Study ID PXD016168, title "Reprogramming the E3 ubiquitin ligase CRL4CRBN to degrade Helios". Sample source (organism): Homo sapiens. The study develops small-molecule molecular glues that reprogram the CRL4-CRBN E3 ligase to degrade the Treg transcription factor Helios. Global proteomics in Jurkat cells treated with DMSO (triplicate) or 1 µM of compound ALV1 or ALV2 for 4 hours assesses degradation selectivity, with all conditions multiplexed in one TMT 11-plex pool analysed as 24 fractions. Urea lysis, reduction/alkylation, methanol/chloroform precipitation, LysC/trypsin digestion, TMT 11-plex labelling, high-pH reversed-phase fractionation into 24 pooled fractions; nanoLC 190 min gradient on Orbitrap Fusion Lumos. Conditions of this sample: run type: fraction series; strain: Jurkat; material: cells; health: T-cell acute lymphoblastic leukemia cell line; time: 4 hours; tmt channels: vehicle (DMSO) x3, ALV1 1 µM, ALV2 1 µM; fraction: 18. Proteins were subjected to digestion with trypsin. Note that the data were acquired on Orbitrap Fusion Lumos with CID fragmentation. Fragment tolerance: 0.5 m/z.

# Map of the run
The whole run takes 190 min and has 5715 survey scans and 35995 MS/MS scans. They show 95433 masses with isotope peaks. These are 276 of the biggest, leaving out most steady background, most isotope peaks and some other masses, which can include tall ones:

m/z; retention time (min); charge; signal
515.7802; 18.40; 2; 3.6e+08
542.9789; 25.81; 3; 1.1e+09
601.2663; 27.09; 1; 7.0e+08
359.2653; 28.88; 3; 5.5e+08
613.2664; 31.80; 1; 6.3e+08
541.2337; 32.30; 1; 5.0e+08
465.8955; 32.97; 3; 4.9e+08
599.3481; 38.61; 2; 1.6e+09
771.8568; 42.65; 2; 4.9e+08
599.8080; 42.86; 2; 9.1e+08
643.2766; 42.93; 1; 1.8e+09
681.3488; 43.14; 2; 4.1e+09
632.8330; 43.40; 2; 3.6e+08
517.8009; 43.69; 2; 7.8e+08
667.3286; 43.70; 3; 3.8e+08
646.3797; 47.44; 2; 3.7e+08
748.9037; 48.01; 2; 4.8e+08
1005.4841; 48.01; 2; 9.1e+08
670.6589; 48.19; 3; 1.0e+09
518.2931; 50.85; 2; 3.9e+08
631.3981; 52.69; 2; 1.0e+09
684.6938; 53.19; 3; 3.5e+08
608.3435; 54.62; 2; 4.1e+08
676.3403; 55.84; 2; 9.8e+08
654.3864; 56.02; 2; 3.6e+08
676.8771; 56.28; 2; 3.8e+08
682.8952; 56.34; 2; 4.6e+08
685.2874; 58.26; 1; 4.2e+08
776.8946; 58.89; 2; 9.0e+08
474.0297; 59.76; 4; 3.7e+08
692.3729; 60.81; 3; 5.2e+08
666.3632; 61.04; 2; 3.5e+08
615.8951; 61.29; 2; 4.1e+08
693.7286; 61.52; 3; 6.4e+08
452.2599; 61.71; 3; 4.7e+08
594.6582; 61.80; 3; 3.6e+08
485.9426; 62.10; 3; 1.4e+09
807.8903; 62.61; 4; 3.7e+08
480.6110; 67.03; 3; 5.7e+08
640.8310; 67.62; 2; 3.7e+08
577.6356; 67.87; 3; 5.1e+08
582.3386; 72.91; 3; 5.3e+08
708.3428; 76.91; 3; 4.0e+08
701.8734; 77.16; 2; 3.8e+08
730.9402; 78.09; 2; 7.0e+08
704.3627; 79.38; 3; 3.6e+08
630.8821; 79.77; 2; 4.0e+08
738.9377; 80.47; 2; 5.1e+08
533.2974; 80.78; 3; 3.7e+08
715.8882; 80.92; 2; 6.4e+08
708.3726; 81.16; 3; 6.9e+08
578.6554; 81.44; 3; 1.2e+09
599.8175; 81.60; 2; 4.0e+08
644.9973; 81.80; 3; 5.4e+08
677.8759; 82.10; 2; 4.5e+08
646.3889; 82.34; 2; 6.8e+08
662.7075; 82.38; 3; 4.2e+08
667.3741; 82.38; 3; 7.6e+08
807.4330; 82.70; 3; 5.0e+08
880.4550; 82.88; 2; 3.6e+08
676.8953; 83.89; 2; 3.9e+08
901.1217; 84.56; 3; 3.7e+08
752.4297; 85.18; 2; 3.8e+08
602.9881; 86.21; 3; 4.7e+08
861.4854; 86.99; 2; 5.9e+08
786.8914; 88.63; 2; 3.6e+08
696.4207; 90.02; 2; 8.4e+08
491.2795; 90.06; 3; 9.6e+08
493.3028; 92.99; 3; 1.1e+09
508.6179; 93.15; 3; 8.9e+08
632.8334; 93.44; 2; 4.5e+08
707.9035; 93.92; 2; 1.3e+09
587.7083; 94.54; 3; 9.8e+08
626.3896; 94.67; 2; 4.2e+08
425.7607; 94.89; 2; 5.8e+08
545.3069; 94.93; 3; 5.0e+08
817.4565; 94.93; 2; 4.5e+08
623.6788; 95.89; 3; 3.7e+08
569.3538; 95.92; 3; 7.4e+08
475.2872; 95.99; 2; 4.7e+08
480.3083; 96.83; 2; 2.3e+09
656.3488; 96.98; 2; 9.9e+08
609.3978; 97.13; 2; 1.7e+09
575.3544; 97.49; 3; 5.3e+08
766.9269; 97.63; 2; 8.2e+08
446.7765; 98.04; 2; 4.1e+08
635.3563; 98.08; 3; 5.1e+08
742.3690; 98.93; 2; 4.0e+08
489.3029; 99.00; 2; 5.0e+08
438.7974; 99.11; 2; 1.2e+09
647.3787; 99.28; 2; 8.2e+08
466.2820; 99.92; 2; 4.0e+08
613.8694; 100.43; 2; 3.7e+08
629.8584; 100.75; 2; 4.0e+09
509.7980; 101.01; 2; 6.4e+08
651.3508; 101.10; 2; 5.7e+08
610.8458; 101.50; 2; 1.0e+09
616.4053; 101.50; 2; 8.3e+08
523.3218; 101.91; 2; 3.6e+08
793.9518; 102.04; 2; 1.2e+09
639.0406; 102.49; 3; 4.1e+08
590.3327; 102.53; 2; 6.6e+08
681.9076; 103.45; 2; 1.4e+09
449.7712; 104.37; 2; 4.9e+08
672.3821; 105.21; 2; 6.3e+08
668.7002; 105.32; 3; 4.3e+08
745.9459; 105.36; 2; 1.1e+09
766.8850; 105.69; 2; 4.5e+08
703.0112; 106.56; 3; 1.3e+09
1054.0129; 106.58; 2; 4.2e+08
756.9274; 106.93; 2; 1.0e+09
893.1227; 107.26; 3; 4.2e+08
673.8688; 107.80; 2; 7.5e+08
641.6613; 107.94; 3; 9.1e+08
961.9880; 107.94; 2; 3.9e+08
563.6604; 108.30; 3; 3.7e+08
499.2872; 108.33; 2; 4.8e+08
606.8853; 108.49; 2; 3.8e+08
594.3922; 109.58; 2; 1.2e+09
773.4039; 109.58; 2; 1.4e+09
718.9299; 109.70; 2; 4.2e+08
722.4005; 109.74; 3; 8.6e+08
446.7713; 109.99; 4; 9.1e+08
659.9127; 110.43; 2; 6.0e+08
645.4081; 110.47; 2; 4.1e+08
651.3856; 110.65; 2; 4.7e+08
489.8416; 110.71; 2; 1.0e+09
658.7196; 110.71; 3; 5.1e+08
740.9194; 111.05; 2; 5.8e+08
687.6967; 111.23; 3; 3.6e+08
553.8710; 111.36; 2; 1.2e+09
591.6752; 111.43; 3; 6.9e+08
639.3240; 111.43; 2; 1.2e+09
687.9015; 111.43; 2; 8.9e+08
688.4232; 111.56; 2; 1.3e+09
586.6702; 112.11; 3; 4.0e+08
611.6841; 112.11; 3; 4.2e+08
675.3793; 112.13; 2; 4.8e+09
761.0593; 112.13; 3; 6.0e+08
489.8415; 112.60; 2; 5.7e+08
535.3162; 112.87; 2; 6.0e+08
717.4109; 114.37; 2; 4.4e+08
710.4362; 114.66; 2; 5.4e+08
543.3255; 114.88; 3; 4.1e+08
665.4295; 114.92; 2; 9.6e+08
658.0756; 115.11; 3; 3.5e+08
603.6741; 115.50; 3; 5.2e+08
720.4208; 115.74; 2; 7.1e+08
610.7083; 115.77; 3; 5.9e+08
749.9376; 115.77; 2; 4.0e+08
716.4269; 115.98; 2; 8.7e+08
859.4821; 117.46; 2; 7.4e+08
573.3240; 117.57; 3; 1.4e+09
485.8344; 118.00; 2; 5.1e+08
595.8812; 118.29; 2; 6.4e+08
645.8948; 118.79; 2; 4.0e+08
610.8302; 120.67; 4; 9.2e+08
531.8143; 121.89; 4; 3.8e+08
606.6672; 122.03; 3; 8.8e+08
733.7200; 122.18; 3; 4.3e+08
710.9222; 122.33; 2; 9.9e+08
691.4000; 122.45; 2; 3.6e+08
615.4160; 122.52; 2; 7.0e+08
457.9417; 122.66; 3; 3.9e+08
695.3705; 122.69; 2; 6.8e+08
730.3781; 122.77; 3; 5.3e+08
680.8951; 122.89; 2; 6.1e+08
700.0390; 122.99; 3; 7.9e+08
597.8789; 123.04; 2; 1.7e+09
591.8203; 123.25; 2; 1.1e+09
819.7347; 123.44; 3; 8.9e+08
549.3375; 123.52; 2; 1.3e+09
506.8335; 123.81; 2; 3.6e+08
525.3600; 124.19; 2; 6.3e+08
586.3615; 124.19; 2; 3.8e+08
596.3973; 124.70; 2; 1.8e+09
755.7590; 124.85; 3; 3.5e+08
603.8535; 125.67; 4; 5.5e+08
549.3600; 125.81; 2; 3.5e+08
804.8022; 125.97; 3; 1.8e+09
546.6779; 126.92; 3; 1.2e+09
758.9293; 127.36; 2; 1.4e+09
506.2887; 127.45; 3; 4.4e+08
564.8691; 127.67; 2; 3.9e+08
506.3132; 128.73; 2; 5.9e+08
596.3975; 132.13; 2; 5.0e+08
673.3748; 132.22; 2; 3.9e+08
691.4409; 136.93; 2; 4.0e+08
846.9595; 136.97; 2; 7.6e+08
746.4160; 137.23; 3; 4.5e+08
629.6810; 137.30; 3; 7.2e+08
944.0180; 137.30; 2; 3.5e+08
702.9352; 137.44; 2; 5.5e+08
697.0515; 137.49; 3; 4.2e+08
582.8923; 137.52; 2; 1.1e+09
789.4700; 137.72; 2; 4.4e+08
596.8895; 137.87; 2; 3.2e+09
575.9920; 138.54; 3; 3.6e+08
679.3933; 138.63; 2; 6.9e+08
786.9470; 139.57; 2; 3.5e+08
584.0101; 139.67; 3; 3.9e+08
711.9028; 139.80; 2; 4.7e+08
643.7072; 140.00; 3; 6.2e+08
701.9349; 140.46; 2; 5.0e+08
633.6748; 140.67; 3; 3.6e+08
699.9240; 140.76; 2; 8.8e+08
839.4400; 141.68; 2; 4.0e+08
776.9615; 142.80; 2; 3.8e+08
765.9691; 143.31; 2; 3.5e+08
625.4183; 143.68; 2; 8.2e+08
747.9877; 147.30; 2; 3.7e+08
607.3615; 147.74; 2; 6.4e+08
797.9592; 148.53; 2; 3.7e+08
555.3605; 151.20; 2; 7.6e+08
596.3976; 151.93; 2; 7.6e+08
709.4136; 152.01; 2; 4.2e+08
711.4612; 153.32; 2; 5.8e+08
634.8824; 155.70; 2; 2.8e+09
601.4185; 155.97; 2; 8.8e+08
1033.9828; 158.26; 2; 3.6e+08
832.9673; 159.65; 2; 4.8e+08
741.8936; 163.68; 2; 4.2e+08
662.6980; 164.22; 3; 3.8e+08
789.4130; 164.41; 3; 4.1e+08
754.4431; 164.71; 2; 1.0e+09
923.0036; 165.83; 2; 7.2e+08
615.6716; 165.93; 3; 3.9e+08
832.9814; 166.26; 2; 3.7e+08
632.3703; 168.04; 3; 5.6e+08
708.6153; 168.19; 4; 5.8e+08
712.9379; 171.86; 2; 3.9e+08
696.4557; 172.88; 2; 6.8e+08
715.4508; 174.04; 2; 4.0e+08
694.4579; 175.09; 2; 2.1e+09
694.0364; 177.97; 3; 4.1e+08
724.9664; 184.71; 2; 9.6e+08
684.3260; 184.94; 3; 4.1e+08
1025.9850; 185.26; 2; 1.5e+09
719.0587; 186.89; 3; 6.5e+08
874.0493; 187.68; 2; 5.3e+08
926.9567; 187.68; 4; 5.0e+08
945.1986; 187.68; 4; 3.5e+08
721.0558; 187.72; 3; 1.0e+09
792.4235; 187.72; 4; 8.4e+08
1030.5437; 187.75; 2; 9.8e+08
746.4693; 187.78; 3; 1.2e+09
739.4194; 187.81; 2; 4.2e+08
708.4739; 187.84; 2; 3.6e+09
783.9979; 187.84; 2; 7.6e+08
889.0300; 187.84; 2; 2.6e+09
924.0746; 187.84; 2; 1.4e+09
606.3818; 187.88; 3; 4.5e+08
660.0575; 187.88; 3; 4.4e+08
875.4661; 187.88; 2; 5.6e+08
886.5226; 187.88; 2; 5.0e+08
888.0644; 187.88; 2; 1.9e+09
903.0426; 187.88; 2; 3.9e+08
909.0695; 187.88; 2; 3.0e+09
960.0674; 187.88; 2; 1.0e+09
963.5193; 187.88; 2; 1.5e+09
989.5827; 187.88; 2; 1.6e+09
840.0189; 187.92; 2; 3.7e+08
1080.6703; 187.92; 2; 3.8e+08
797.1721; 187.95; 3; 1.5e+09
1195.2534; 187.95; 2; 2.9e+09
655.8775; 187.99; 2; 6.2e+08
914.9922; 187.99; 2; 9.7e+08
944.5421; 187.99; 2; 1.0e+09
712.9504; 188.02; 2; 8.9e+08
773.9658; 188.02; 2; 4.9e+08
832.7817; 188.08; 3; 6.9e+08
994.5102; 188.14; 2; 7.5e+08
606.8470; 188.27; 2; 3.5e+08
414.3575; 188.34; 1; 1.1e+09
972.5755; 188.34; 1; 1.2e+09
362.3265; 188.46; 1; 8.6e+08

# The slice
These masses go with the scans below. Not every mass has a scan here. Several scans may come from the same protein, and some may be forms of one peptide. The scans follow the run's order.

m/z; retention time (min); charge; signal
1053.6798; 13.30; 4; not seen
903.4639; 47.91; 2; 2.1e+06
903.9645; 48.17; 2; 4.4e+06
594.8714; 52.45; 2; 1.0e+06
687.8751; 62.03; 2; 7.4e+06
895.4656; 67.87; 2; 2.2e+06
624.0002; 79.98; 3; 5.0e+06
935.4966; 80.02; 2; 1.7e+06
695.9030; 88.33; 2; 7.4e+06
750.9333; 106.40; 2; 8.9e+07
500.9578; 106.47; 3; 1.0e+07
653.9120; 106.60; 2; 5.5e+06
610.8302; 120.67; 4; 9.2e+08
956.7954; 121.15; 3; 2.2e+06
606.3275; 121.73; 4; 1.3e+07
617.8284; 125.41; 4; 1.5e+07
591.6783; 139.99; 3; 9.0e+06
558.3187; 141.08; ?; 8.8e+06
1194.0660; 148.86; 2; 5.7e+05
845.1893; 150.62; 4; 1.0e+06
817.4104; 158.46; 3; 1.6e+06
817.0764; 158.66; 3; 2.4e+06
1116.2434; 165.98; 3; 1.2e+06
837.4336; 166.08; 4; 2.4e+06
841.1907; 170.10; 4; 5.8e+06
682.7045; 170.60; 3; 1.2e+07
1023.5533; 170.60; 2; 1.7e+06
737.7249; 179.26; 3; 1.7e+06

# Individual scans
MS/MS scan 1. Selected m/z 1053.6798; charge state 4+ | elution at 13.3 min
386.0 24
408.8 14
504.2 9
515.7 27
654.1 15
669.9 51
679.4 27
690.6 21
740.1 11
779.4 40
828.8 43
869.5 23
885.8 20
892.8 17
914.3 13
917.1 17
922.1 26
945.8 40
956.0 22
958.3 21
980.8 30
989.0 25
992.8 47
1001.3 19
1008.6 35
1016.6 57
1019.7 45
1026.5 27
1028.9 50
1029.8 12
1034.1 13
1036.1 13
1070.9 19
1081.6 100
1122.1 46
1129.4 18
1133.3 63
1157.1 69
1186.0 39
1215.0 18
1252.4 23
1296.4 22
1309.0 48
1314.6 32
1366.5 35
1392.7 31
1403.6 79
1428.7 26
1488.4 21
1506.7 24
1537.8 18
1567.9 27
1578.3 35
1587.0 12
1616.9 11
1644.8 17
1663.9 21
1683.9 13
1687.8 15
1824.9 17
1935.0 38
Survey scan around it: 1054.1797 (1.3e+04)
Ion assignments: nothing assigned
Sequence: no peptide assigned

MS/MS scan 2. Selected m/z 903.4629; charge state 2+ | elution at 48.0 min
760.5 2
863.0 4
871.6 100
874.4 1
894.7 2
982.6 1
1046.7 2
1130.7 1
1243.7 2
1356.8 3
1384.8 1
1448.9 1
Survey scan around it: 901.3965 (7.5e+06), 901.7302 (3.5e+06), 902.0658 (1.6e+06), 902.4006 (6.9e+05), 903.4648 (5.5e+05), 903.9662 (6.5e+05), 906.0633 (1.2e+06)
Ion assignments: b9 = 1356.8, b8 = 1243.7, b4 = 760.5, prec-H2O++ = 894.7, y8 = 1046.7, y11 = 1448.9, b7 = 1130.7
Sequence: [TMT6plex]-QC[Carbamidomethyl]LENQQLIM[Oxidation]QR, probability 90%

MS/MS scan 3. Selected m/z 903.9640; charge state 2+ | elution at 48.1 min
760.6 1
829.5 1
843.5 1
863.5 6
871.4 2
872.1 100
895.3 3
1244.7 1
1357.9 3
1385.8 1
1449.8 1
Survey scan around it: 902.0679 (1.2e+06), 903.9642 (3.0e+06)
Ion assignments: prec-NH3++ = 895.3
Sequence: [TMT6plex]-QC[Carbamidomethyl]LENQQLIM[Oxidation]QR with an M+1 precursor, probability 45%; or [TMT6plex]-QC[Carbamidomethyl]LEN[Deamidated]QQLIM[Oxidation]QR, probability 5%; or another sequence or form, probability 50%
A deamidated peptide is hard to tell from a heavier isotope of the unmodified one.

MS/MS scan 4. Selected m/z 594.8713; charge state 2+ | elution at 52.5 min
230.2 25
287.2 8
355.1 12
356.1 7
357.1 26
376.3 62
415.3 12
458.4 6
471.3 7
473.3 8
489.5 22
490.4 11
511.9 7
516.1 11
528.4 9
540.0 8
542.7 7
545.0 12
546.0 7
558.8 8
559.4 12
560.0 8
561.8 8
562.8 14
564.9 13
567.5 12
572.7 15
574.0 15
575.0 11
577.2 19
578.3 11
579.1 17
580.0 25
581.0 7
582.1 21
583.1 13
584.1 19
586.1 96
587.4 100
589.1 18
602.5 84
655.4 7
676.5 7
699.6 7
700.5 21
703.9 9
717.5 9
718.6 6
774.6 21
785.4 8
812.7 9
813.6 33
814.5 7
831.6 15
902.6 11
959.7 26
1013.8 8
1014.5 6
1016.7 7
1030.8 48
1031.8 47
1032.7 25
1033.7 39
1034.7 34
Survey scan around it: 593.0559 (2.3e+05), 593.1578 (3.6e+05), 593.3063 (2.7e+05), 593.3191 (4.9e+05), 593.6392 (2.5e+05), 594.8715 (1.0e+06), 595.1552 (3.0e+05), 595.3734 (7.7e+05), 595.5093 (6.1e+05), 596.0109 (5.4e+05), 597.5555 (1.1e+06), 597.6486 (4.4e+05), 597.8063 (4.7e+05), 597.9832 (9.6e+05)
Ion assignments: b4 = 587.4, prec-H2O++ = 586.1, y3 = 602.5, y1 = 376.3, b6 = 813.6, y2 = 489.5, b5 = 700.5, y5 = 774.6, a4 = 559.4, b2 = 415.3, y6 = 902.6, y4 = 717.5, b1 = 287.2, y4-H2O = 699.6, b6 13C = 814.5, y2-H2O = 471.3
Sequence: [TMT6plex]-GQGDLLK[TMT6plex], probability 99%

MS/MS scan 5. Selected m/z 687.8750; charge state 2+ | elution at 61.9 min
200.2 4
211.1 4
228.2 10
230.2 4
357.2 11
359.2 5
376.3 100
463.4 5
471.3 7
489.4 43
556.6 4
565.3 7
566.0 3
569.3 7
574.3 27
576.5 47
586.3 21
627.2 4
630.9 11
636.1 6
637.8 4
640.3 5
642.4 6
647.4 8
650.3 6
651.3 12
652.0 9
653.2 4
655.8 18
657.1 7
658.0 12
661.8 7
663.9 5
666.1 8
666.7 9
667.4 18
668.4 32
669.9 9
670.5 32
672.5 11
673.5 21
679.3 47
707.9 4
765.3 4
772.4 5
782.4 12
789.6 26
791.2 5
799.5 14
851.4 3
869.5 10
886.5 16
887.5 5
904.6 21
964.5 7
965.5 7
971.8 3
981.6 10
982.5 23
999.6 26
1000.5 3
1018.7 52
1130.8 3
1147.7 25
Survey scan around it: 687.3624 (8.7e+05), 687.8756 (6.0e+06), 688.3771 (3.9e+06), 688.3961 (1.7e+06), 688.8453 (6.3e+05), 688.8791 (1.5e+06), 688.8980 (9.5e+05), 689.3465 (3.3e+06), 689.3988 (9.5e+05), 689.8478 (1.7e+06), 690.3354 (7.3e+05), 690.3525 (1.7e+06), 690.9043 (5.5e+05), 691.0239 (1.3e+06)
Ion assignments: y1 = 376.3, y7 = 1018.7, prec-H2O++ = 679.3, y3 = 576.5, y2 = 489.4, b6-NH3 = 668.4, y8++ = 574.3, y5 = 789.6, b9 = 999.6, y8 = 1147.7, b9-NH3 = 982.5, b5 = 586.3, y4-NH3 = 673.5, y6 = 904.6, b6-H2O = 667.4, b8 = 886.5, b7 = 799.5, b7-NH3 = 782.4, b3 = 357.2, y4-H2O = 672.5, y9++ = 630.9, b9-H2O = 981.6, b2 = 228.2, b8-NH3 = 869.5, b4 = 471.3, b5-NH3 = 569.3, a2 = 200.2, b2-NH3 = 211.1
Sequence: NLENDVNSLK[TMT6plex], probability 99%

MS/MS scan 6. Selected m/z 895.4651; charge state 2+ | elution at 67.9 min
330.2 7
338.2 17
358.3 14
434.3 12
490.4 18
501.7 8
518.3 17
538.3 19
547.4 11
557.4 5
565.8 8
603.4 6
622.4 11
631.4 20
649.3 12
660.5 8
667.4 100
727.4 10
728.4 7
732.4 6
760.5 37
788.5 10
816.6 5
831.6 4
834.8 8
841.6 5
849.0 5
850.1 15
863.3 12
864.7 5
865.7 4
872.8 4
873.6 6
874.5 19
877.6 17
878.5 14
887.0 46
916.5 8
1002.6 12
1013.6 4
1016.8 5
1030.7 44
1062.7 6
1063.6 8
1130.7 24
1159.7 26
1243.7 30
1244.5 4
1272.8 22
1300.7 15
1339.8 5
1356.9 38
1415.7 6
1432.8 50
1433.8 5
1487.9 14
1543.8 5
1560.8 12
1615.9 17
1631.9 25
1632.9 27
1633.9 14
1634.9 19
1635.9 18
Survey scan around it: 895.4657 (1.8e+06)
Compared with scan 2, the neutral mass is about 16.00 Da lighter. The peaks in common include that scan's b4, b7, b8 and b9. Shifted by that mass: that scan's y8 to 1030.7, y11 to 1432.8.
Ion assignments: y11 = 1432.8, prec-H2O++ = 887.0, y8 = 1030.7, b9 = 1356.9, b4 = 760.5, b8 = 1243.7, y9 = 1159.7, b7 = 1130.7, y10 = 1272.8, b3 = 631.4, b5 = 874.5, a2 = 490.4, b11 = 1615.9, b2 = 518.3, b10 = 1487.9, b1 = 358.3, y3 = 434.3, b6 = 1002.6, y4 = 547.4, y6 = 788.5, y7 = 916.5, y5 = 660.5, a1 = 330.2, a3 = 603.4, a4 = 732.4, y11-NH3 = 1415.7, y11 13C = 1433.8, b9-NH3 = 1339.8, y8-NH3 = 1013.6
Sequence: [TMT6plex]-QC[Carbamidomethyl]LENQQLIMQR, probability 99%

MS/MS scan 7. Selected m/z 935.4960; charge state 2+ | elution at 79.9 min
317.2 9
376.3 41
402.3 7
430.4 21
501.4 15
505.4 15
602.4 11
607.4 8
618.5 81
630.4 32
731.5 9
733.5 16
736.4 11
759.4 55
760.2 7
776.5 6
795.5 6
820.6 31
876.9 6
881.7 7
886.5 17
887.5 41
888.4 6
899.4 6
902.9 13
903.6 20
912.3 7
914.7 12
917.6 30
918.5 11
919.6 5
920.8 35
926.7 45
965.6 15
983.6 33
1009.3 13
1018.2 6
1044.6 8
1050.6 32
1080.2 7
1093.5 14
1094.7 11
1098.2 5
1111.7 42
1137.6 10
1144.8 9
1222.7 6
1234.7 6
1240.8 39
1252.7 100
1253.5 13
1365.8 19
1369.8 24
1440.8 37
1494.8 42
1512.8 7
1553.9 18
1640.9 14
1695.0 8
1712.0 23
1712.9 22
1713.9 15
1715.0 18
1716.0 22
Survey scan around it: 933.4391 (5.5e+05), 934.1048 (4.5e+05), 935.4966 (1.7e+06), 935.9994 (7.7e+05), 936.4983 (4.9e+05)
Ion assignments: b9 = 1252.7, y3 = 618.5, b5 = 759.4, prec-H2O++ = 926.7, b11 = 1494.8, y7 = 1111.7, b6 = 887.5, y1 = 376.3, y8 = 1240.8, y10 = 1440.8, y6 = 983.6, b7 = 1050.6, b4 = 630.4, y5 = 820.6, y9 = 1369.8, b2 = 430.4, b10 = 1365.8, y11 = 1553.9, y4 = 733.5, y2 = 505.4, b3 = 501.4, y6-H2O = 965.6, b8 = 1137.6, a5 = 731.5, b1 = 317.2, a2 = 402.3, b9-H2O = 1234.7, y8-H2O = 1222.7, b6 13C = 888.4
Sequence: [TMT6plex]-SIAEEQYSDLEK[TMT6plex], probability 99%

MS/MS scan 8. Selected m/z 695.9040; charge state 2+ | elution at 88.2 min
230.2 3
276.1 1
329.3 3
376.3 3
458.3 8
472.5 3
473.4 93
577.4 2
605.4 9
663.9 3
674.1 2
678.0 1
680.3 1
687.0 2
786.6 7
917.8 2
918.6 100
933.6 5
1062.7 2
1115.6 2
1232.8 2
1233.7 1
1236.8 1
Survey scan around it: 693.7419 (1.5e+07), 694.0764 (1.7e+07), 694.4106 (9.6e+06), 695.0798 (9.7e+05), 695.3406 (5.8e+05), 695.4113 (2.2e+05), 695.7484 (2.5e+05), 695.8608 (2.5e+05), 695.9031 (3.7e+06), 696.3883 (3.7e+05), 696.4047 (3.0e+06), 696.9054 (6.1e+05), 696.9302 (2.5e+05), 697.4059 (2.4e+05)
Ion assignments: b6 = 918.6, y2 = 473.4, b3 = 605.4, b2 = 458.3, y5 = 786.6, y6 = 933.6, y1 = 376.3, b1 = 329.3, prec-H2O++ = 687.0, y7 = 1062.7, a3 = 577.4
Sequence: [TMT6plex]-VEFPTDPK[TMT6plex], probability 99%

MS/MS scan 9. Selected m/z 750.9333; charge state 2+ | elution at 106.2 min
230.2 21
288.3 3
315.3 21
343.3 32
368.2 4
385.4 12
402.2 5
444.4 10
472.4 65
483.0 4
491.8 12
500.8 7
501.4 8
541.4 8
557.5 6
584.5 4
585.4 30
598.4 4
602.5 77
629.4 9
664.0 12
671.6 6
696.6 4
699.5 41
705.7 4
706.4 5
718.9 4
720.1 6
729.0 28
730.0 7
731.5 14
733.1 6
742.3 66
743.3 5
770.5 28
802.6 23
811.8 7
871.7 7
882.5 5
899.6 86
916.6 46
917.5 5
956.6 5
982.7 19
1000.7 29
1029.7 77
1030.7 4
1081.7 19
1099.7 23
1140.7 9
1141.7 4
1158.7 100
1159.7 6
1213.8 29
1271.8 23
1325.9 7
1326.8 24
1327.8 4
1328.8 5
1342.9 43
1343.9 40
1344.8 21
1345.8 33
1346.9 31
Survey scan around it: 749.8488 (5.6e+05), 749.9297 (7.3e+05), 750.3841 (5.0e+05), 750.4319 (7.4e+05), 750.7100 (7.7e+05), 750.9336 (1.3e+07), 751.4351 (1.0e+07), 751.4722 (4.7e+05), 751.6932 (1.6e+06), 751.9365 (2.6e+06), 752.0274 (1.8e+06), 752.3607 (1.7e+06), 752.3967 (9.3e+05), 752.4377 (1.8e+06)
Ion assignments: y10 = 1158.7, b6 = 899.6, y5 = 602.5, y9 = 1029.7, prec-H2O++ = 742.3, b2 = 472.4, y8 = 916.6, b4 = 699.5, b1 = 343.3, b3 = 585.4, b7 = 1000.7, b9 = 1213.8, b5 = 770.5, b10 = 1326.8, b8 = 1099.7, y7 = 802.6, a1 = 315.3, b7-H2O = 982.7, b8-H2O = 1081.7, y6 = 731.5, a2 = 444.4, y10-H2O = 1140.7, y4 = 501.4, a6 = 871.7, y10 13C = 1159.7, a3 = 557.5, a4 = 671.6, y8 13C = 917.5, b6-NH3 = 882.5, y9 13C = 1030.7, y5-H2O = 584.5, b10 13C = 1327.8, y2 = 288.3
Sequence: [TMT6plex]-IELNAETVNLR, probability 99%

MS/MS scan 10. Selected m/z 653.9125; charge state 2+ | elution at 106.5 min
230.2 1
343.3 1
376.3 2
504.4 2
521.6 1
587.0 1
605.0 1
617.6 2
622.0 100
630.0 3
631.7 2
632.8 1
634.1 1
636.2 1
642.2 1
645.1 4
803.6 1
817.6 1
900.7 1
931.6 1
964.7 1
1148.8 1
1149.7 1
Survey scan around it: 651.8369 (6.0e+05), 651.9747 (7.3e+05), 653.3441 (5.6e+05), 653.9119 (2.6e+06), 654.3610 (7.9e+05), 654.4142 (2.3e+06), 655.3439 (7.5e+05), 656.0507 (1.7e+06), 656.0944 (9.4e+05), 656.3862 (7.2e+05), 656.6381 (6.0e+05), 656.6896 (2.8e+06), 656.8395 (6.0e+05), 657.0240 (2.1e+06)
Ion assignments: prec-H2O++ = 645.1, y1 = 376.3, y2 = 504.4, b5 = 803.6
Sequence: [TMT6plex]-LM[Oxidation]SLIQK[TMT6plex], probability 90%

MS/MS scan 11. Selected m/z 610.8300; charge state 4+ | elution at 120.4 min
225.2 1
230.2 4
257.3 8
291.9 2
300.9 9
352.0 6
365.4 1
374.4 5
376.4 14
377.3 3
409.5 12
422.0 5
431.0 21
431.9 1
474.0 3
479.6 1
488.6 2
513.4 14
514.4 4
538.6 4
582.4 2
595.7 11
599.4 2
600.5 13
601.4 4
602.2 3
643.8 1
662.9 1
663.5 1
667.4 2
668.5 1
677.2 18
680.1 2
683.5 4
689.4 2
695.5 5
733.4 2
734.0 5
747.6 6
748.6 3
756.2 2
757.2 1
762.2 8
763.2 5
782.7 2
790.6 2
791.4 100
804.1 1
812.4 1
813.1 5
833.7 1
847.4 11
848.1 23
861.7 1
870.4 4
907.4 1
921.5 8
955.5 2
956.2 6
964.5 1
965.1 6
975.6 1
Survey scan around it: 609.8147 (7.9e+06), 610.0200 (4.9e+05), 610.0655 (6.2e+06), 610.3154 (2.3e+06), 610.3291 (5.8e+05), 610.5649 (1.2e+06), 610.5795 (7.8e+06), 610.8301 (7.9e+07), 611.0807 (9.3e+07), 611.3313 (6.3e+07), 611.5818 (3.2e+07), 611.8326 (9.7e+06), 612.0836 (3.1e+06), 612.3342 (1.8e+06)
Ion assignments: b9++ = 791.4, y5++ = 431.0, b7++ = 677.2, y1 = 376.4, y2 = 513.4, y3 = 600.5, b3++ = 409.5, b6++ = 595.7, b10++ = 847.4, y3++ = 300.9, y2++ = 257.3, y4 = 747.6, b2++ = 352.0, y4++ = 374.4, y3 13C = 601.4, y2 13C = 514.4, y9++ = 683.5, b5++ = 538.6, y4 13C = 748.6, y1 13C = 377.3, b4++ = 474.0, b8++ = 733.4, y3-H2O = 582.4
Sequence: [TMT6plex]-K[TMT6plex]DDEENYLDLFSHK[TMT6plex], probability 99%

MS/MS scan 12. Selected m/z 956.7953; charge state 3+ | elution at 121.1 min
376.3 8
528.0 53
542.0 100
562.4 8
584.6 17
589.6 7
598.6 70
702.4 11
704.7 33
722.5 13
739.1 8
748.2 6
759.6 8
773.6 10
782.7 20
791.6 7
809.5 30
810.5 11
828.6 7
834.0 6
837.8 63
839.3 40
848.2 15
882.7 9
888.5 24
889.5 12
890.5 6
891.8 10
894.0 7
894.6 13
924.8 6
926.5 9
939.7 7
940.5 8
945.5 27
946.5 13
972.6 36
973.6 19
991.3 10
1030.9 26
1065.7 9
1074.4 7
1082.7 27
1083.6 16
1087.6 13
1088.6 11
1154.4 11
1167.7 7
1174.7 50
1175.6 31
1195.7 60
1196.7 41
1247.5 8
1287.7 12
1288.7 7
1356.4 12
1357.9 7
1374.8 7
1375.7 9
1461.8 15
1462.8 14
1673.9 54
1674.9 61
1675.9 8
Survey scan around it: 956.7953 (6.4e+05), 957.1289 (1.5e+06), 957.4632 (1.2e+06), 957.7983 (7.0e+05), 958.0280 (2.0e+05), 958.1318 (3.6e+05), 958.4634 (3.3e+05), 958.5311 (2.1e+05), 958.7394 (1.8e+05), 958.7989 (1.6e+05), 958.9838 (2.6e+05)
Ion assignments: b7++ = 542.0, b8++ = 598.6, y12++ = 837.8, y12 13C = 1674.9, b8 = 1195.7, y12 = 1673.9, y7 = 1174.7, b8 13C = 1196.7, y5 = 972.6, b10++ = 704.7, y7 13C = 1175.6, y4 = 809.5, b7 = 1082.7, b6 = 945.5, b16++ = 1030.9, b5 = 888.5, b12-H2O++ = 782.7, y5 13C = 973.6, b7 13C = 1083.6, b13++ = 848.2, y10 = 1461.8, y10 13C = 1462.8, y3 = 722.5, b6 13C = 946.5, y6 = 1087.6, b5 13C = 889.5, y8 = 1287.7, y4 13C = 810.5, y6 13C = 1088.6, b18++ = 1154.4, y15++ = 991.3, b14++ = 891.8, b14-H2O++ = 882.7, y1 = 376.3, b4 = 759.6, y2 = 562.4, b11-H2O++ = 739.1, b19++ = 1247.5, y12-H2O++ = 828.6, y8 13C = 1288.7, b17++ = 1074.4, y13++ = 894.0, y9-NH3 = 1357.9, y9 = 1374.8, a8 = 1167.7, b11++ = 748.2
Sequence: [TMT6plex]-LC[Carbamidomethyl]QQEGHLPDSSISDYSC[Carbamidomethyl]WK[TMT6plex], probability 99%

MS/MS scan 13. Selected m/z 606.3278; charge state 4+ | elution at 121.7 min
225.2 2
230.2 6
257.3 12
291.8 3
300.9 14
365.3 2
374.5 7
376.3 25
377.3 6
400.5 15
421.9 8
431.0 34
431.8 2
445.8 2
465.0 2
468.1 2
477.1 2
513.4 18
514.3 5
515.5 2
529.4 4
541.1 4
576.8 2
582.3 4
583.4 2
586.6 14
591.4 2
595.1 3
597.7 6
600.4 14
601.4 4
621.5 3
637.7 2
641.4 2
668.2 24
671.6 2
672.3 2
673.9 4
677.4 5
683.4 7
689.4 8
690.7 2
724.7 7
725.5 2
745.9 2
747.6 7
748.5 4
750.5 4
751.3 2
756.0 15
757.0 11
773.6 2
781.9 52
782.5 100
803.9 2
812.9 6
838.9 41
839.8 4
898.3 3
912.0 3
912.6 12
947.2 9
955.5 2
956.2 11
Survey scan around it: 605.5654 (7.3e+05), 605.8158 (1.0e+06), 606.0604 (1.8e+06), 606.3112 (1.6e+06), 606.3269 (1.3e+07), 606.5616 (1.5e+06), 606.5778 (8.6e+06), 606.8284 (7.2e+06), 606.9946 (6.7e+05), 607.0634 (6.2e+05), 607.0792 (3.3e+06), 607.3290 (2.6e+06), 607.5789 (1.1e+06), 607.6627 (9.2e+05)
Ion assignments: b9++ = 781.9, b10++ = 838.9, y5++ = 431.0, y1 = 376.3, b7++ = 668.2, y2 = 513.4, b3++ = 400.5, b6++ = 586.6, y3++ = 300.9, y3 = 600.4, y2++ = 257.3, y4 = 747.6, y1 13C = 377.3, y2 13C = 514.3, y3 13C = 601.4, y4 13C = 748.5, b11++ = 912.0
Sequence: [TMT6plex]-K[TMT6plex]DD[Dehydrated]EENYLDLFSHK[TMT6plex], probability 40%; or [TMT6plex]-K[TMT6plex]D[Dehydrated]DEENYLDLFSHK[TMT6plex], probability 40%; or another sequence or form, probability 20%
Positional isomers that this scan does not fully resolve.

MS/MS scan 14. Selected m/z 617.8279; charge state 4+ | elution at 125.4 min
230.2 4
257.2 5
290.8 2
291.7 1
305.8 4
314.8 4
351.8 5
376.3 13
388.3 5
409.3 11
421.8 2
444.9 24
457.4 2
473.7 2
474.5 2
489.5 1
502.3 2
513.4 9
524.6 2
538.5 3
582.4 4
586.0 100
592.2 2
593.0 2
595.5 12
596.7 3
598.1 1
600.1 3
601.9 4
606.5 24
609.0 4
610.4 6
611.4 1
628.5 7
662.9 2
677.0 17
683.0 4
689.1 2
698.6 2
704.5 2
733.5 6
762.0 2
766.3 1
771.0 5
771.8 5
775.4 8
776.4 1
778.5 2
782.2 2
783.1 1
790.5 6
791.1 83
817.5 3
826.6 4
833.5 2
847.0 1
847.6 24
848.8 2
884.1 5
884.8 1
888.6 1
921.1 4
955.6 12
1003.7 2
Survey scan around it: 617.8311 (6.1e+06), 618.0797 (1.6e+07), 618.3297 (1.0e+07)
Relative to scan 11, the neutral mass is about 27.99 Da heavier. Shared peaks include that scan's b5++, b6++, b7++, b8++, b9++, b10++, y1 and y2. Moved by the same mass, divided by the ion's charge: that scan's y3 to 628.5, y3++ to 314.8, y4 to 775.4, y4++ to 388.3, y5++ to 444.9.
Ion assignments: b9++ = 791.1, y5++ = 444.9, b10++ = 847.6, b7++ = 677.0, y1 = 376.3, b6++ = 595.5, b3++ = 409.3, y2 = 513.4, y4 = 775.4, y3 = 628.5, b8++ = 733.5, y3-H2O = 610.4, y12++ = 884.1, b2++ = 351.8, y4++ = 388.3, y11++ = 826.6, y3++ = 314.8, b11++ = 921.1, b5++ = 538.5, b3 = 817.5, y3-H2O 13C = 611.4, y4 13C = 776.4
Sequence: [TMT6plex]-K[TMT6plex]DDEENYLDLFS[Formyl]HK[TMT6plex], probability 90%

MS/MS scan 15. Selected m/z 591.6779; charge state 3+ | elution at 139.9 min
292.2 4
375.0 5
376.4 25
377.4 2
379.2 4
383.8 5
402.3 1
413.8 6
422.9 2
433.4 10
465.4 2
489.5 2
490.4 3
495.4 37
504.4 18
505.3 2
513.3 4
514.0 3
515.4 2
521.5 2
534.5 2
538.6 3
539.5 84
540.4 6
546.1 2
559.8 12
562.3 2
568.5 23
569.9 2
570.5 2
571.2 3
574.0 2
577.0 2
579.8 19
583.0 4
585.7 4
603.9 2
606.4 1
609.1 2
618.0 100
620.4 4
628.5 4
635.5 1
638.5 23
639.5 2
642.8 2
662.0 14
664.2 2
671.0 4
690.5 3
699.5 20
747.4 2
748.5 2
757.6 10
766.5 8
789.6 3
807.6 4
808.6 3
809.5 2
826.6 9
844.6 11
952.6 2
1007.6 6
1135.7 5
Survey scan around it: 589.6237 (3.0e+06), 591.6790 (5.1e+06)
Ion assignments: b9++ = 618.0, y2 = 539.5, b7-H2O++ = 495.4, y1 = 376.4, y3 = 638.5, b8++ = 568.5, b10++ = 699.5, b7++ = 504.4, b8-H2O++ or b8-NH3++ = 559.8, b6 = 844.6, b5 = 757.6, b6-H2O = 826.6, y4 = 766.5, b6-H2O++ = 413.8, b7 = 1007.6, y2 13C = 540.4, b8 = 1135.7, y4++ = 383.8, b4 = 628.5, b10-H2O++ = 690.5, y1 13C = 377.4, y3 13C = 639.5, b6++ = 422.9, b3 = 515.4, b2 = 402.3
Sequence: [TMT6plex]-ATLLESYQVYK[TMT6plex], probability 99%

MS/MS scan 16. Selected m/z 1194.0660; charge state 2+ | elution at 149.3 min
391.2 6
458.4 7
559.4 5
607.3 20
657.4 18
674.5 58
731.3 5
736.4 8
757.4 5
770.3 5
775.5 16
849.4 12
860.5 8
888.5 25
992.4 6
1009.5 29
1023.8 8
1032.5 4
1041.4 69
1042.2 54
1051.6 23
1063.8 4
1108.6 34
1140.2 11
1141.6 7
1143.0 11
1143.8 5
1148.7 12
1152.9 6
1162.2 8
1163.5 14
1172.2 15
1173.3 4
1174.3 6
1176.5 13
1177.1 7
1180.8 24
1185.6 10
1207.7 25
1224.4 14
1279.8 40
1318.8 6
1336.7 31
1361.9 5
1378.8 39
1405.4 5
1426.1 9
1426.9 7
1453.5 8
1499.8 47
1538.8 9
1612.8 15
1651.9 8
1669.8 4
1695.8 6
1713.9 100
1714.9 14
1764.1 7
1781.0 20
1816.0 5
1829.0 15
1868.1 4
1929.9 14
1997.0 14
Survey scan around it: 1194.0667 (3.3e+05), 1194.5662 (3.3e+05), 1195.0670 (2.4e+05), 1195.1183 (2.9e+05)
Ion assignments: y14 = 1713.9, b4 = 674.5, y12 = 1499.8, b9 = 1279.8, b10 = 1378.8, y9 = 1108.6, y11 = 1336.7, y8 = 1009.5, b6 = 888.5, y10 = 1207.7, b8 = 1180.8, b7 = 1051.6, y5 = 607.3, b13 = 1781.0, b4-NH3 = 657.4, b5 = 775.5, y13 = 1612.8, y15 = 1829.0, y14 13C = 1714.9, b15 = 1997.0, y16 = 1929.9, y7 = 849.4, b11 = 1538.8, y6 = 736.4, a7 = 1023.8, a6 = 860.5, b12 = 1651.9, b13-NH3 = 1764.1, b2 = 458.4, y11-H2O = 1318.8, y14-H2O = 1695.8, y8-NH3 = 992.4, y3 = 391.2, b10-NH3 = 1361.9, b5-H2O = 757.4, b3 = 559.4, b14 = 1868.1
Sequence: [TMT6plex]-NNTDTLYEVVC[Carbamidomethyl]LESESER, probability 99%

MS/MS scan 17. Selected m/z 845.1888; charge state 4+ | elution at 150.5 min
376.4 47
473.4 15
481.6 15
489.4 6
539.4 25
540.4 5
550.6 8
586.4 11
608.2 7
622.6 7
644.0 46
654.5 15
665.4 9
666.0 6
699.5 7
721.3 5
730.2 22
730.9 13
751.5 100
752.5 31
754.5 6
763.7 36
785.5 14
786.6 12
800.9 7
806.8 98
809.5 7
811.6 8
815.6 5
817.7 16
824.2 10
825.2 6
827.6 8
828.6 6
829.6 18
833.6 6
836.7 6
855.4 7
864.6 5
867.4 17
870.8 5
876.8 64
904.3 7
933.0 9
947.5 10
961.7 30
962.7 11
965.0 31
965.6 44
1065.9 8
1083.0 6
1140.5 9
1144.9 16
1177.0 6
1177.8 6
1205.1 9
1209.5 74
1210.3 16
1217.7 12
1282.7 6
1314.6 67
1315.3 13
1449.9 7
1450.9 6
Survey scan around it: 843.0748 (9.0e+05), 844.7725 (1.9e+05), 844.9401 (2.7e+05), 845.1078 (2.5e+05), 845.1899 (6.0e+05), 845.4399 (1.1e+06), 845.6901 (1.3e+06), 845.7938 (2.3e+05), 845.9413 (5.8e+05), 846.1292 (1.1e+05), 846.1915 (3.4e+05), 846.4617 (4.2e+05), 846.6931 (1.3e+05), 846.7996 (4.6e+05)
Ion assignments: y4 = 751.5, b16+++ = 806.8, b16++ = 1209.5, b18++ = 1314.6, b18+++ = 876.8, y1 = 376.4, b12+++ = 644.0, b15+++ = 763.7, y4 13C = 752.5, b12++ = 965.0, y6 = 961.7, y2 = 539.4, b10++ = 730.2, b15++ = 1144.9, y6++ = 481.6, y3 = 654.5, y6 13C = 962.7, b20+++ = 947.5, b9++ = 665.4, y15++ = 1140.5, y16++ = 1205.1, b7++ = 550.6, y11++ = 904.3, y10 = 1449.9, y10 13C = 1450.9, b5 = 833.6, y5 = 864.6, y2 13C = 540.4, b5-H2O = 815.6
Sequence: [TMT6plex]-WM[Oxidation]NVGHEDDELK[TMT6plex]PYVEPLPDYK[TMT6plex], probability 99%

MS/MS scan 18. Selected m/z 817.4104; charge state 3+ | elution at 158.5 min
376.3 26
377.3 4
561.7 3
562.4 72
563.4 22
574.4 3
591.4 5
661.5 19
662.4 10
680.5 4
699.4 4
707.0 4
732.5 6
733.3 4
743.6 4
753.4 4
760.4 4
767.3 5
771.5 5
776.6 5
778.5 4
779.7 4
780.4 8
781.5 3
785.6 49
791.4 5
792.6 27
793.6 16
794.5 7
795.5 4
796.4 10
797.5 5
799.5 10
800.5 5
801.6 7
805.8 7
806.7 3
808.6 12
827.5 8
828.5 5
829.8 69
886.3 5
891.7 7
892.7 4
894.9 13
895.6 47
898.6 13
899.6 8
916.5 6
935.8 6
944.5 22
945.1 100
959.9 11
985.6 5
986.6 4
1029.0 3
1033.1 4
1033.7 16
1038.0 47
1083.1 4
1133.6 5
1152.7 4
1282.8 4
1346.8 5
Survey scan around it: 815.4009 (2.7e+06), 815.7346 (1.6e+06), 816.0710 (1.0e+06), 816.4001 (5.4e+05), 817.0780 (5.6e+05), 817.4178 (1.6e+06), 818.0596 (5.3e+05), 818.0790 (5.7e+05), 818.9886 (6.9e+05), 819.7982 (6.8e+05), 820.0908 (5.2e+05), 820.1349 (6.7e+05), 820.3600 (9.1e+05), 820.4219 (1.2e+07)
Ion assignments: y2 = 562.4, b14++ = 829.8, y4 = 792.6, y1 = 376.3, b16++ = 944.5, y2 13C = 563.4, y3 = 661.5, y4 13C = 793.6, b15++ = 894.9, b6 = 898.6, a5 = 799.5, b6 13C = 899.6, b5 = 827.5, y5 = 891.7, b7 = 985.6, b5 13C = 828.5, y12++ = 776.6, y1 13C = 377.3, b7 13C = 986.6, b4 = 680.5, y5 13C = 892.7
Sequence: [TMT6plex]-TGEYFASGGSDEQVMVWK[TMT6plex] with an M+1 precursor, probability 95%

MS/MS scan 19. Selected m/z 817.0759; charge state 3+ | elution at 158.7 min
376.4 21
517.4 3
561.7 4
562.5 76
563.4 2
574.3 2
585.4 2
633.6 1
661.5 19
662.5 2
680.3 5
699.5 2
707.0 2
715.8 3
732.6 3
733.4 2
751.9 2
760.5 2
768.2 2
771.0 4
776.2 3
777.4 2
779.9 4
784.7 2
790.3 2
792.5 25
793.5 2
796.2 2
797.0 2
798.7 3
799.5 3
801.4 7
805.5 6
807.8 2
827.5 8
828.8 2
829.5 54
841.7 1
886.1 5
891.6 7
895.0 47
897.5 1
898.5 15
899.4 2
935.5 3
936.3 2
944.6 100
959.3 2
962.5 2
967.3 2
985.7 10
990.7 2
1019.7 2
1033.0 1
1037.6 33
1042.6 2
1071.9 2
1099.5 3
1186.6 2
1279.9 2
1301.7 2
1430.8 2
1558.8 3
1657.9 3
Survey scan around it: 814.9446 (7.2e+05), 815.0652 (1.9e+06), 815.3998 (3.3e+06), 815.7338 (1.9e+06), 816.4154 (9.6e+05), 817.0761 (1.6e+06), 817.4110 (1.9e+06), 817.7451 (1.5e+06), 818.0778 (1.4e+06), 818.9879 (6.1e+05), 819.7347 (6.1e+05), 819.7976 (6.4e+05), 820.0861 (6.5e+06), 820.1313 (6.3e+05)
Ion assignments: b16++ = 944.6, y2 = 562.5, b14++ = 829.5, b15++ = 895.0, b17++ = 1037.6, y4 = 792.5, y1 = 376.4, y3 = 661.5, b6 = 898.5, b7 = 985.7, b5 = 827.5, y5 = 891.6, b4 = 680.3, b13++ = 779.9, b13-H2O++ = 771.0, b16-H2O++ = 935.5, b9 = 1099.5, b3 = 517.4, b14 = 1657.9, b12++ = 715.8, b13 = 1558.8, y2 13C = 563.4, y6 = 1019.7, b6 13C = 899.4, y4 13C = 793.5, b8 = 1042.6, b10 = 1186.6, b11 = 1301.7
Sequence: [TMT6plex]-TGEYFASGGSDEQVMVWK[TMT6plex], probability 99%

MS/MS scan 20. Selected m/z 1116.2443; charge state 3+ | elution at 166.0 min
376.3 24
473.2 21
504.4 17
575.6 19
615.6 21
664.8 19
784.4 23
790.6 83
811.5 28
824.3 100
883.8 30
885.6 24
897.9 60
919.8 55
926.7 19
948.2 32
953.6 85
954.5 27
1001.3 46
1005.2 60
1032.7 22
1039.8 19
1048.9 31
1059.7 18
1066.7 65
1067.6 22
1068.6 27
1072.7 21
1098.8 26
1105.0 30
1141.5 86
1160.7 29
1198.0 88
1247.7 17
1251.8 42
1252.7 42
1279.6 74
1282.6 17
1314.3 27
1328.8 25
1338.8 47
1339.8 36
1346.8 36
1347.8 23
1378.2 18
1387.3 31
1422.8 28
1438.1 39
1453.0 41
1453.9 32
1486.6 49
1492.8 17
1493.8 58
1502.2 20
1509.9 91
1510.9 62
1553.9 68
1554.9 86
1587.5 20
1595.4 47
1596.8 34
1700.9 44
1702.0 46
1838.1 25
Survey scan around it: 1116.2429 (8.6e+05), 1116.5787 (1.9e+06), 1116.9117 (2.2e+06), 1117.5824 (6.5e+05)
Ion assignments: b12++ = 824.3, b11 = 1509.9, b19++ = 1198.0, b18++ = 1141.5, y6 = 953.6, y5 = 790.6, y12 = 1553.9, y7 = 1066.7, b11 13C = 1510.9, b13++ = 897.9, b15++ = 1005.2, y14++ = 919.8, b24++ = 1486.6, y10 = 1338.8, y13 13C = 1702.0, y15++ = 1001.3, y13 = 1700.9, y9 = 1251.8, y11 = 1453.0, y23++ = 1438.1, y10 13C = 1339.8, b10 = 1346.8, b14++ = 948.2, y11 13C = 1453.9, b16++ = 1048.9, b8 = 1160.7, y6 13C = 954.5, y14 = 1838.1, b10-H2O = 1328.8, y1 = 376.3, b6 = 885.6, b10 13C = 1347.8, b5 = 784.4, b7 = 1032.7, y7 13C = 1067.6, b2 = 473.2, y24++ = 1502.2, y3 = 575.6, b16-H2O++ = 1039.8, y22+++ = 926.7, b11-NH3 or y24-H2O++ = 1492.8, b9 = 1247.7, y2 = 504.4
Sequence: [TMT6plex]-DQPTLTFQSVYHFTNSGQLYSQAQK[TMT6plex], probability 99%

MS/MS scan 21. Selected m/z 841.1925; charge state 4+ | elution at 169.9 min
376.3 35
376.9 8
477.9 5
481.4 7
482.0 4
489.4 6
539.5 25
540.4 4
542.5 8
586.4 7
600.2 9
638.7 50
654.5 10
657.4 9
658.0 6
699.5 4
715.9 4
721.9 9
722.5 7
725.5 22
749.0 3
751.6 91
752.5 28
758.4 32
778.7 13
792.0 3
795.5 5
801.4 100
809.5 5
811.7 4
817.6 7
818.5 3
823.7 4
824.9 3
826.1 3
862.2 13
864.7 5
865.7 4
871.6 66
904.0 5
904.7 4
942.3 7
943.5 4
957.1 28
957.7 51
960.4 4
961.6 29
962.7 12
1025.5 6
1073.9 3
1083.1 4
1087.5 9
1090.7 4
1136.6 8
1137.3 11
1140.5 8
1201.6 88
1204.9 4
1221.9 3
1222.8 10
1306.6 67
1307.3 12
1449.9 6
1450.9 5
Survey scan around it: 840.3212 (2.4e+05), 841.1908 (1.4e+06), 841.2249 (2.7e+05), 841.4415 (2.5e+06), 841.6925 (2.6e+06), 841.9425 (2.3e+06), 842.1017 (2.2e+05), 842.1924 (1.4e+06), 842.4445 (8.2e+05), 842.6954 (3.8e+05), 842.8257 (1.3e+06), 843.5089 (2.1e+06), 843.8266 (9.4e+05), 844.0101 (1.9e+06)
Compared with scan 17, this peptide measures about 15.99 Da lighter. Shared peaks include that scan's y2, y3, y4, y5, y6, y6++, y10 and y16++. Shifted by that mass, divided by the ion's charge: that scan's b5 to 817.6, b7++ to 542.5, b9++ to 657.4, b10++ to 721.9, b12++ to 957.1.
Ion assignments: b16+++ = 801.4, y4 = 751.6, b16++ = 1201.6, b18++ = 1306.6, b18+++ = 871.6, b12+++ = 638.7, y1 = 376.3, b15+++ = 758.4, y6 = 961.6, b12++ = 957.1, y4 13C = 752.5, y2 = 539.5, y10++ or b14+++ = 725.5, b11++ = 778.7, y6 13C = 962.7, y3 = 654.5, b10++ = 721.9, b9++ = 657.4, b8++ = 600.2, b7++ = 542.5, b15++ = 1136.6, y6++ = 481.4, b5 = 817.6, y10 = 1449.9, b6++ = 477.9, y5 = 864.7, y10 13C = 1450.9, y16++ = 1204.9, y7 = 1090.7, y2 13C = 540.4, b5 13C = 818.5
Sequence: [TMT6plex]-WMNVGHEDDELK[TMT6plex]PYVEPLPDYK[TMT6plex], probability 99%

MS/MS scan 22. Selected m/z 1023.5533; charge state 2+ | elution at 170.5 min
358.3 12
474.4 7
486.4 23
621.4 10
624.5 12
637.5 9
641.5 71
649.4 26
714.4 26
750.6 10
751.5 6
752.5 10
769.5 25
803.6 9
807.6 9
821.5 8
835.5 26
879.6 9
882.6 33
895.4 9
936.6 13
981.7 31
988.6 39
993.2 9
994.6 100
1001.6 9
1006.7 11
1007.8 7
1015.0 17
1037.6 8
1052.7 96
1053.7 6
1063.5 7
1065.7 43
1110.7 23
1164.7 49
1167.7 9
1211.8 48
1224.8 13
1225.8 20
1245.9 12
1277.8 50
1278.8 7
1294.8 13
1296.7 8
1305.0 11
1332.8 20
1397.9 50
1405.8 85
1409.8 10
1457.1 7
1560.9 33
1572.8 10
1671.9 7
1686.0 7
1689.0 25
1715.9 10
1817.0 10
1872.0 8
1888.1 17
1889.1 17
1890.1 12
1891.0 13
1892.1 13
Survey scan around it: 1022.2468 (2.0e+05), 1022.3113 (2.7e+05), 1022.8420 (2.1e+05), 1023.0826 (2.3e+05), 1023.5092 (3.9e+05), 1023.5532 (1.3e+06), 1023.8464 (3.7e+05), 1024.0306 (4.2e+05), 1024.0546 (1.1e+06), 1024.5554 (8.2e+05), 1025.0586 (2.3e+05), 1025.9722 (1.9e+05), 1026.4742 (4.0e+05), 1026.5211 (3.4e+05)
Ion assignments: b9 = 1405.8, y5 = 641.5, y11 = 1397.9, b8 = 1277.8, b7 = 1164.7, y10 = 1211.8, b6 = 1065.7, y12 = 1560.9, y7 = 882.6, y8 = 981.7, b4 = 835.5, b3 = 649.4, y6 = 769.5, y13 = 1689.0, y9 = 1110.7, b2 = 486.4, b5 = 936.6, y5-NH3 = 624.5, b1 = 358.3, a3 = 621.4, y6-NH3 = 752.5, a4 = 807.6, b13 = 1872.0, a6 = 1037.6, b8 13C = 1278.8, y13-NH3 = 1671.9
Sequence: [TMT6plex]-QQYWTEVLQPLQQR, probability 99%

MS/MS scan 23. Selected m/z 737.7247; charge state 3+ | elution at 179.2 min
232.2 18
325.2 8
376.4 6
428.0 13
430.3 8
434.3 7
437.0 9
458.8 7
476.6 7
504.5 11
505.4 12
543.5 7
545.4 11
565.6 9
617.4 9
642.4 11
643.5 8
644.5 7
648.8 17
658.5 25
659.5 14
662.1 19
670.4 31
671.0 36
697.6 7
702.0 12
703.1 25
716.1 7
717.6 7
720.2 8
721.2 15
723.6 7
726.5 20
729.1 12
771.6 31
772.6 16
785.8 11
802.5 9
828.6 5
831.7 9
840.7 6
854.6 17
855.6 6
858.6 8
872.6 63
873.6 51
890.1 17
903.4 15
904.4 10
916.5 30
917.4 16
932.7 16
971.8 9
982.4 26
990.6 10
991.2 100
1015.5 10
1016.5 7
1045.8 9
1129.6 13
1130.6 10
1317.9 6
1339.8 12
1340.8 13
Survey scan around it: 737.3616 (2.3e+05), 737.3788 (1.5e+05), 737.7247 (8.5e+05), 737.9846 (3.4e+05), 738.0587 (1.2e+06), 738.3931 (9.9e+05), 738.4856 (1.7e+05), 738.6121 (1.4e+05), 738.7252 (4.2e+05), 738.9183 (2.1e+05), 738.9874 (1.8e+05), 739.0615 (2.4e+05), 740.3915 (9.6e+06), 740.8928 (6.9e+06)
Ion assignments: b6 = 872.6, b5 = 771.6, y12++ = 670.4, y8 = 916.5, b4 = 658.5, y2 = 232.2, b10++ = 648.8, y8 13C = 917.4, b5 13C = 772.6, y13++ = 721.2, y10 = 1129.6, y12 = 1339.8, y5 = 505.4, y6 = 642.4, b3 = 545.4, b12++ = 785.8, b16++ = 990.6, y10 13C = 1130.6, y9 = 1015.5, y7 = 802.5, b6++ = 437.0, y10++ = 565.6, y9 13C = 1016.5, y4 = 434.3, y8++ = 458.8
Sequence: [TMT6plex]-LMALLTPLNVNC[Carbamidomethyl]HASDGR, probability 99%

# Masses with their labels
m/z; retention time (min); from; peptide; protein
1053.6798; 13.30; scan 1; unassigned; -
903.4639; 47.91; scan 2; [TMT6plex]-QC[Carbamidomethyl]LENQQLIM[Oxidation]QR; POC1A
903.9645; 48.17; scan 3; [TMT6plex]-QC[Carbamidomethyl]LENQQLIM[Oxidation]QR with an M+1 precursor (only a guess); POC1A, if the peptide is right
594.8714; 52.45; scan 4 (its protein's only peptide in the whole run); [TMT6plex]-GQGDLLK[TMT6plex]; PLCL1 (rests on one peptide)
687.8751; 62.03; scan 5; NLENDVNSLK[TMT6plex]; ROCK2
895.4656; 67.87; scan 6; [TMT6plex]-QC[Carbamidomethyl]LENQQLIMQR; POC1A
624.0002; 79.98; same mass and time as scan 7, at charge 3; [TMT6plex]-SIAEEQYSDLEK[TMT6plex]; ROCK2
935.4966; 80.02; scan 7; [TMT6plex]-SIAEEQYSDLEK[TMT6plex]; ROCK2
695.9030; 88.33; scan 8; [TMT6plex]-VEFPTDPK[TMT6plex]; CRYBG1
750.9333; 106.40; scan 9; [TMT6plex]-IELNAETVNLR; CRYBG1
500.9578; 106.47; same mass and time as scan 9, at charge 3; [TMT6plex]-IELNAETVNLR; CRYBG1
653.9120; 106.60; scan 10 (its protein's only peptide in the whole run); [TMT6plex]-LM[Oxidation]SLIQK[TMT6plex]; XPNPEP3 (rests on one peptide)
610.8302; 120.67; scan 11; [TMT6plex]-K[TMT6plex]DDEENYLDLFSHK[TMT6plex]; KHDRBS1
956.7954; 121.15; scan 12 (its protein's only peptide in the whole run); [TMT6plex]-LC[Carbamidomethyl]QQEGHLPDSSISDYSC[Carbamidomethyl]WK[TMT6plex]; FBXW8 (rests on one peptide)
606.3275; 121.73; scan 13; [TMT6plex]-K[TMT6plex]DD[Dehydrated]EENYLDLFSHK[TMT6plex] (site uncertain); KHDRBS1
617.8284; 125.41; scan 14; [TMT6plex]-K[TMT6plex]DDEENYLDLFS[Formyl]HK[TMT6plex]; KHDRBS1
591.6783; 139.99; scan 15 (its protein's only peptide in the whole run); [TMT6plex]-ATLLESYQVYK[TMT6plex]; ATE1 (rests on one peptide)
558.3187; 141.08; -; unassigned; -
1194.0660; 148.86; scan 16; [TMT6plex]-NNTDTLYEVVC[Carbamidomethyl]LESESER; RABGAP1
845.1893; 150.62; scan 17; [TMT6plex]-WM[Oxidation]NVGHEDDELK[TMT6plex]PYVEPLPDYK[TMT6plex]; MARK2
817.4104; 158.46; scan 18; [TMT6plex]-TGEYFASGGSDEQVMVWK[TMT6plex] with an M+1 precursor; POC1A
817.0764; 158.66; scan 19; [TMT6plex]-TGEYFASGGSDEQVMVWK[TMT6plex]; POC1A
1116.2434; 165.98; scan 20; [TMT6plex]-DQPTLTFQSVYHFTNSGQLYSQAQK[TMT6plex]; BABAM2
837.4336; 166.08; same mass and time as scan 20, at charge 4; [TMT6plex]-DQPTLTFQSVYHFTNSGQLYSQAQK[TMT6plex]; BABAM2
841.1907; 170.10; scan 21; [TMT6plex]-WMNVGHEDDELK[TMT6plex]PYVEPLPDYK[TMT6plex]; MARK2
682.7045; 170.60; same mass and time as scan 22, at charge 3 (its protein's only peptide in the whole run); [TMT6plex]-QQYWTEVLQPLQQR; XPO4 (rests on one peptide)
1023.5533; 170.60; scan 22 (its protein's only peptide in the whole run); [TMT6plex]-QQYWTEVLQPLQQR; XPO4 (rests on one peptide)
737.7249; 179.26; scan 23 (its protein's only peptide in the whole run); [TMT6plex]-LMALLTPLNVNC[Carbamidomethyl]HASDGR; TNKS (rests on one peptide)

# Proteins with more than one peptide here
- Scans 2, 6, 18 and 19: 2 peptides of POC1 centriolar protein homolog A (POC1A, Q8NBT0). These scans cover residues 282-299 and 393-404 of its 407 residues. Scan 3 may belong here too.
- Scans 5 and 7: 2 peptides of Rho-associated protein kinase 2 (ROCK2, O75116). These scans cover residues 528-537 and 930-941 of its 1388 residues.
- Scans 8 and 9: 2 peptides of Beta/gamma crystallin domain-containing protein 1 (CRYBG1, Q9Y4K1). These scans cover residues 1620-1627 and 1925-1935 of its 2131 residues.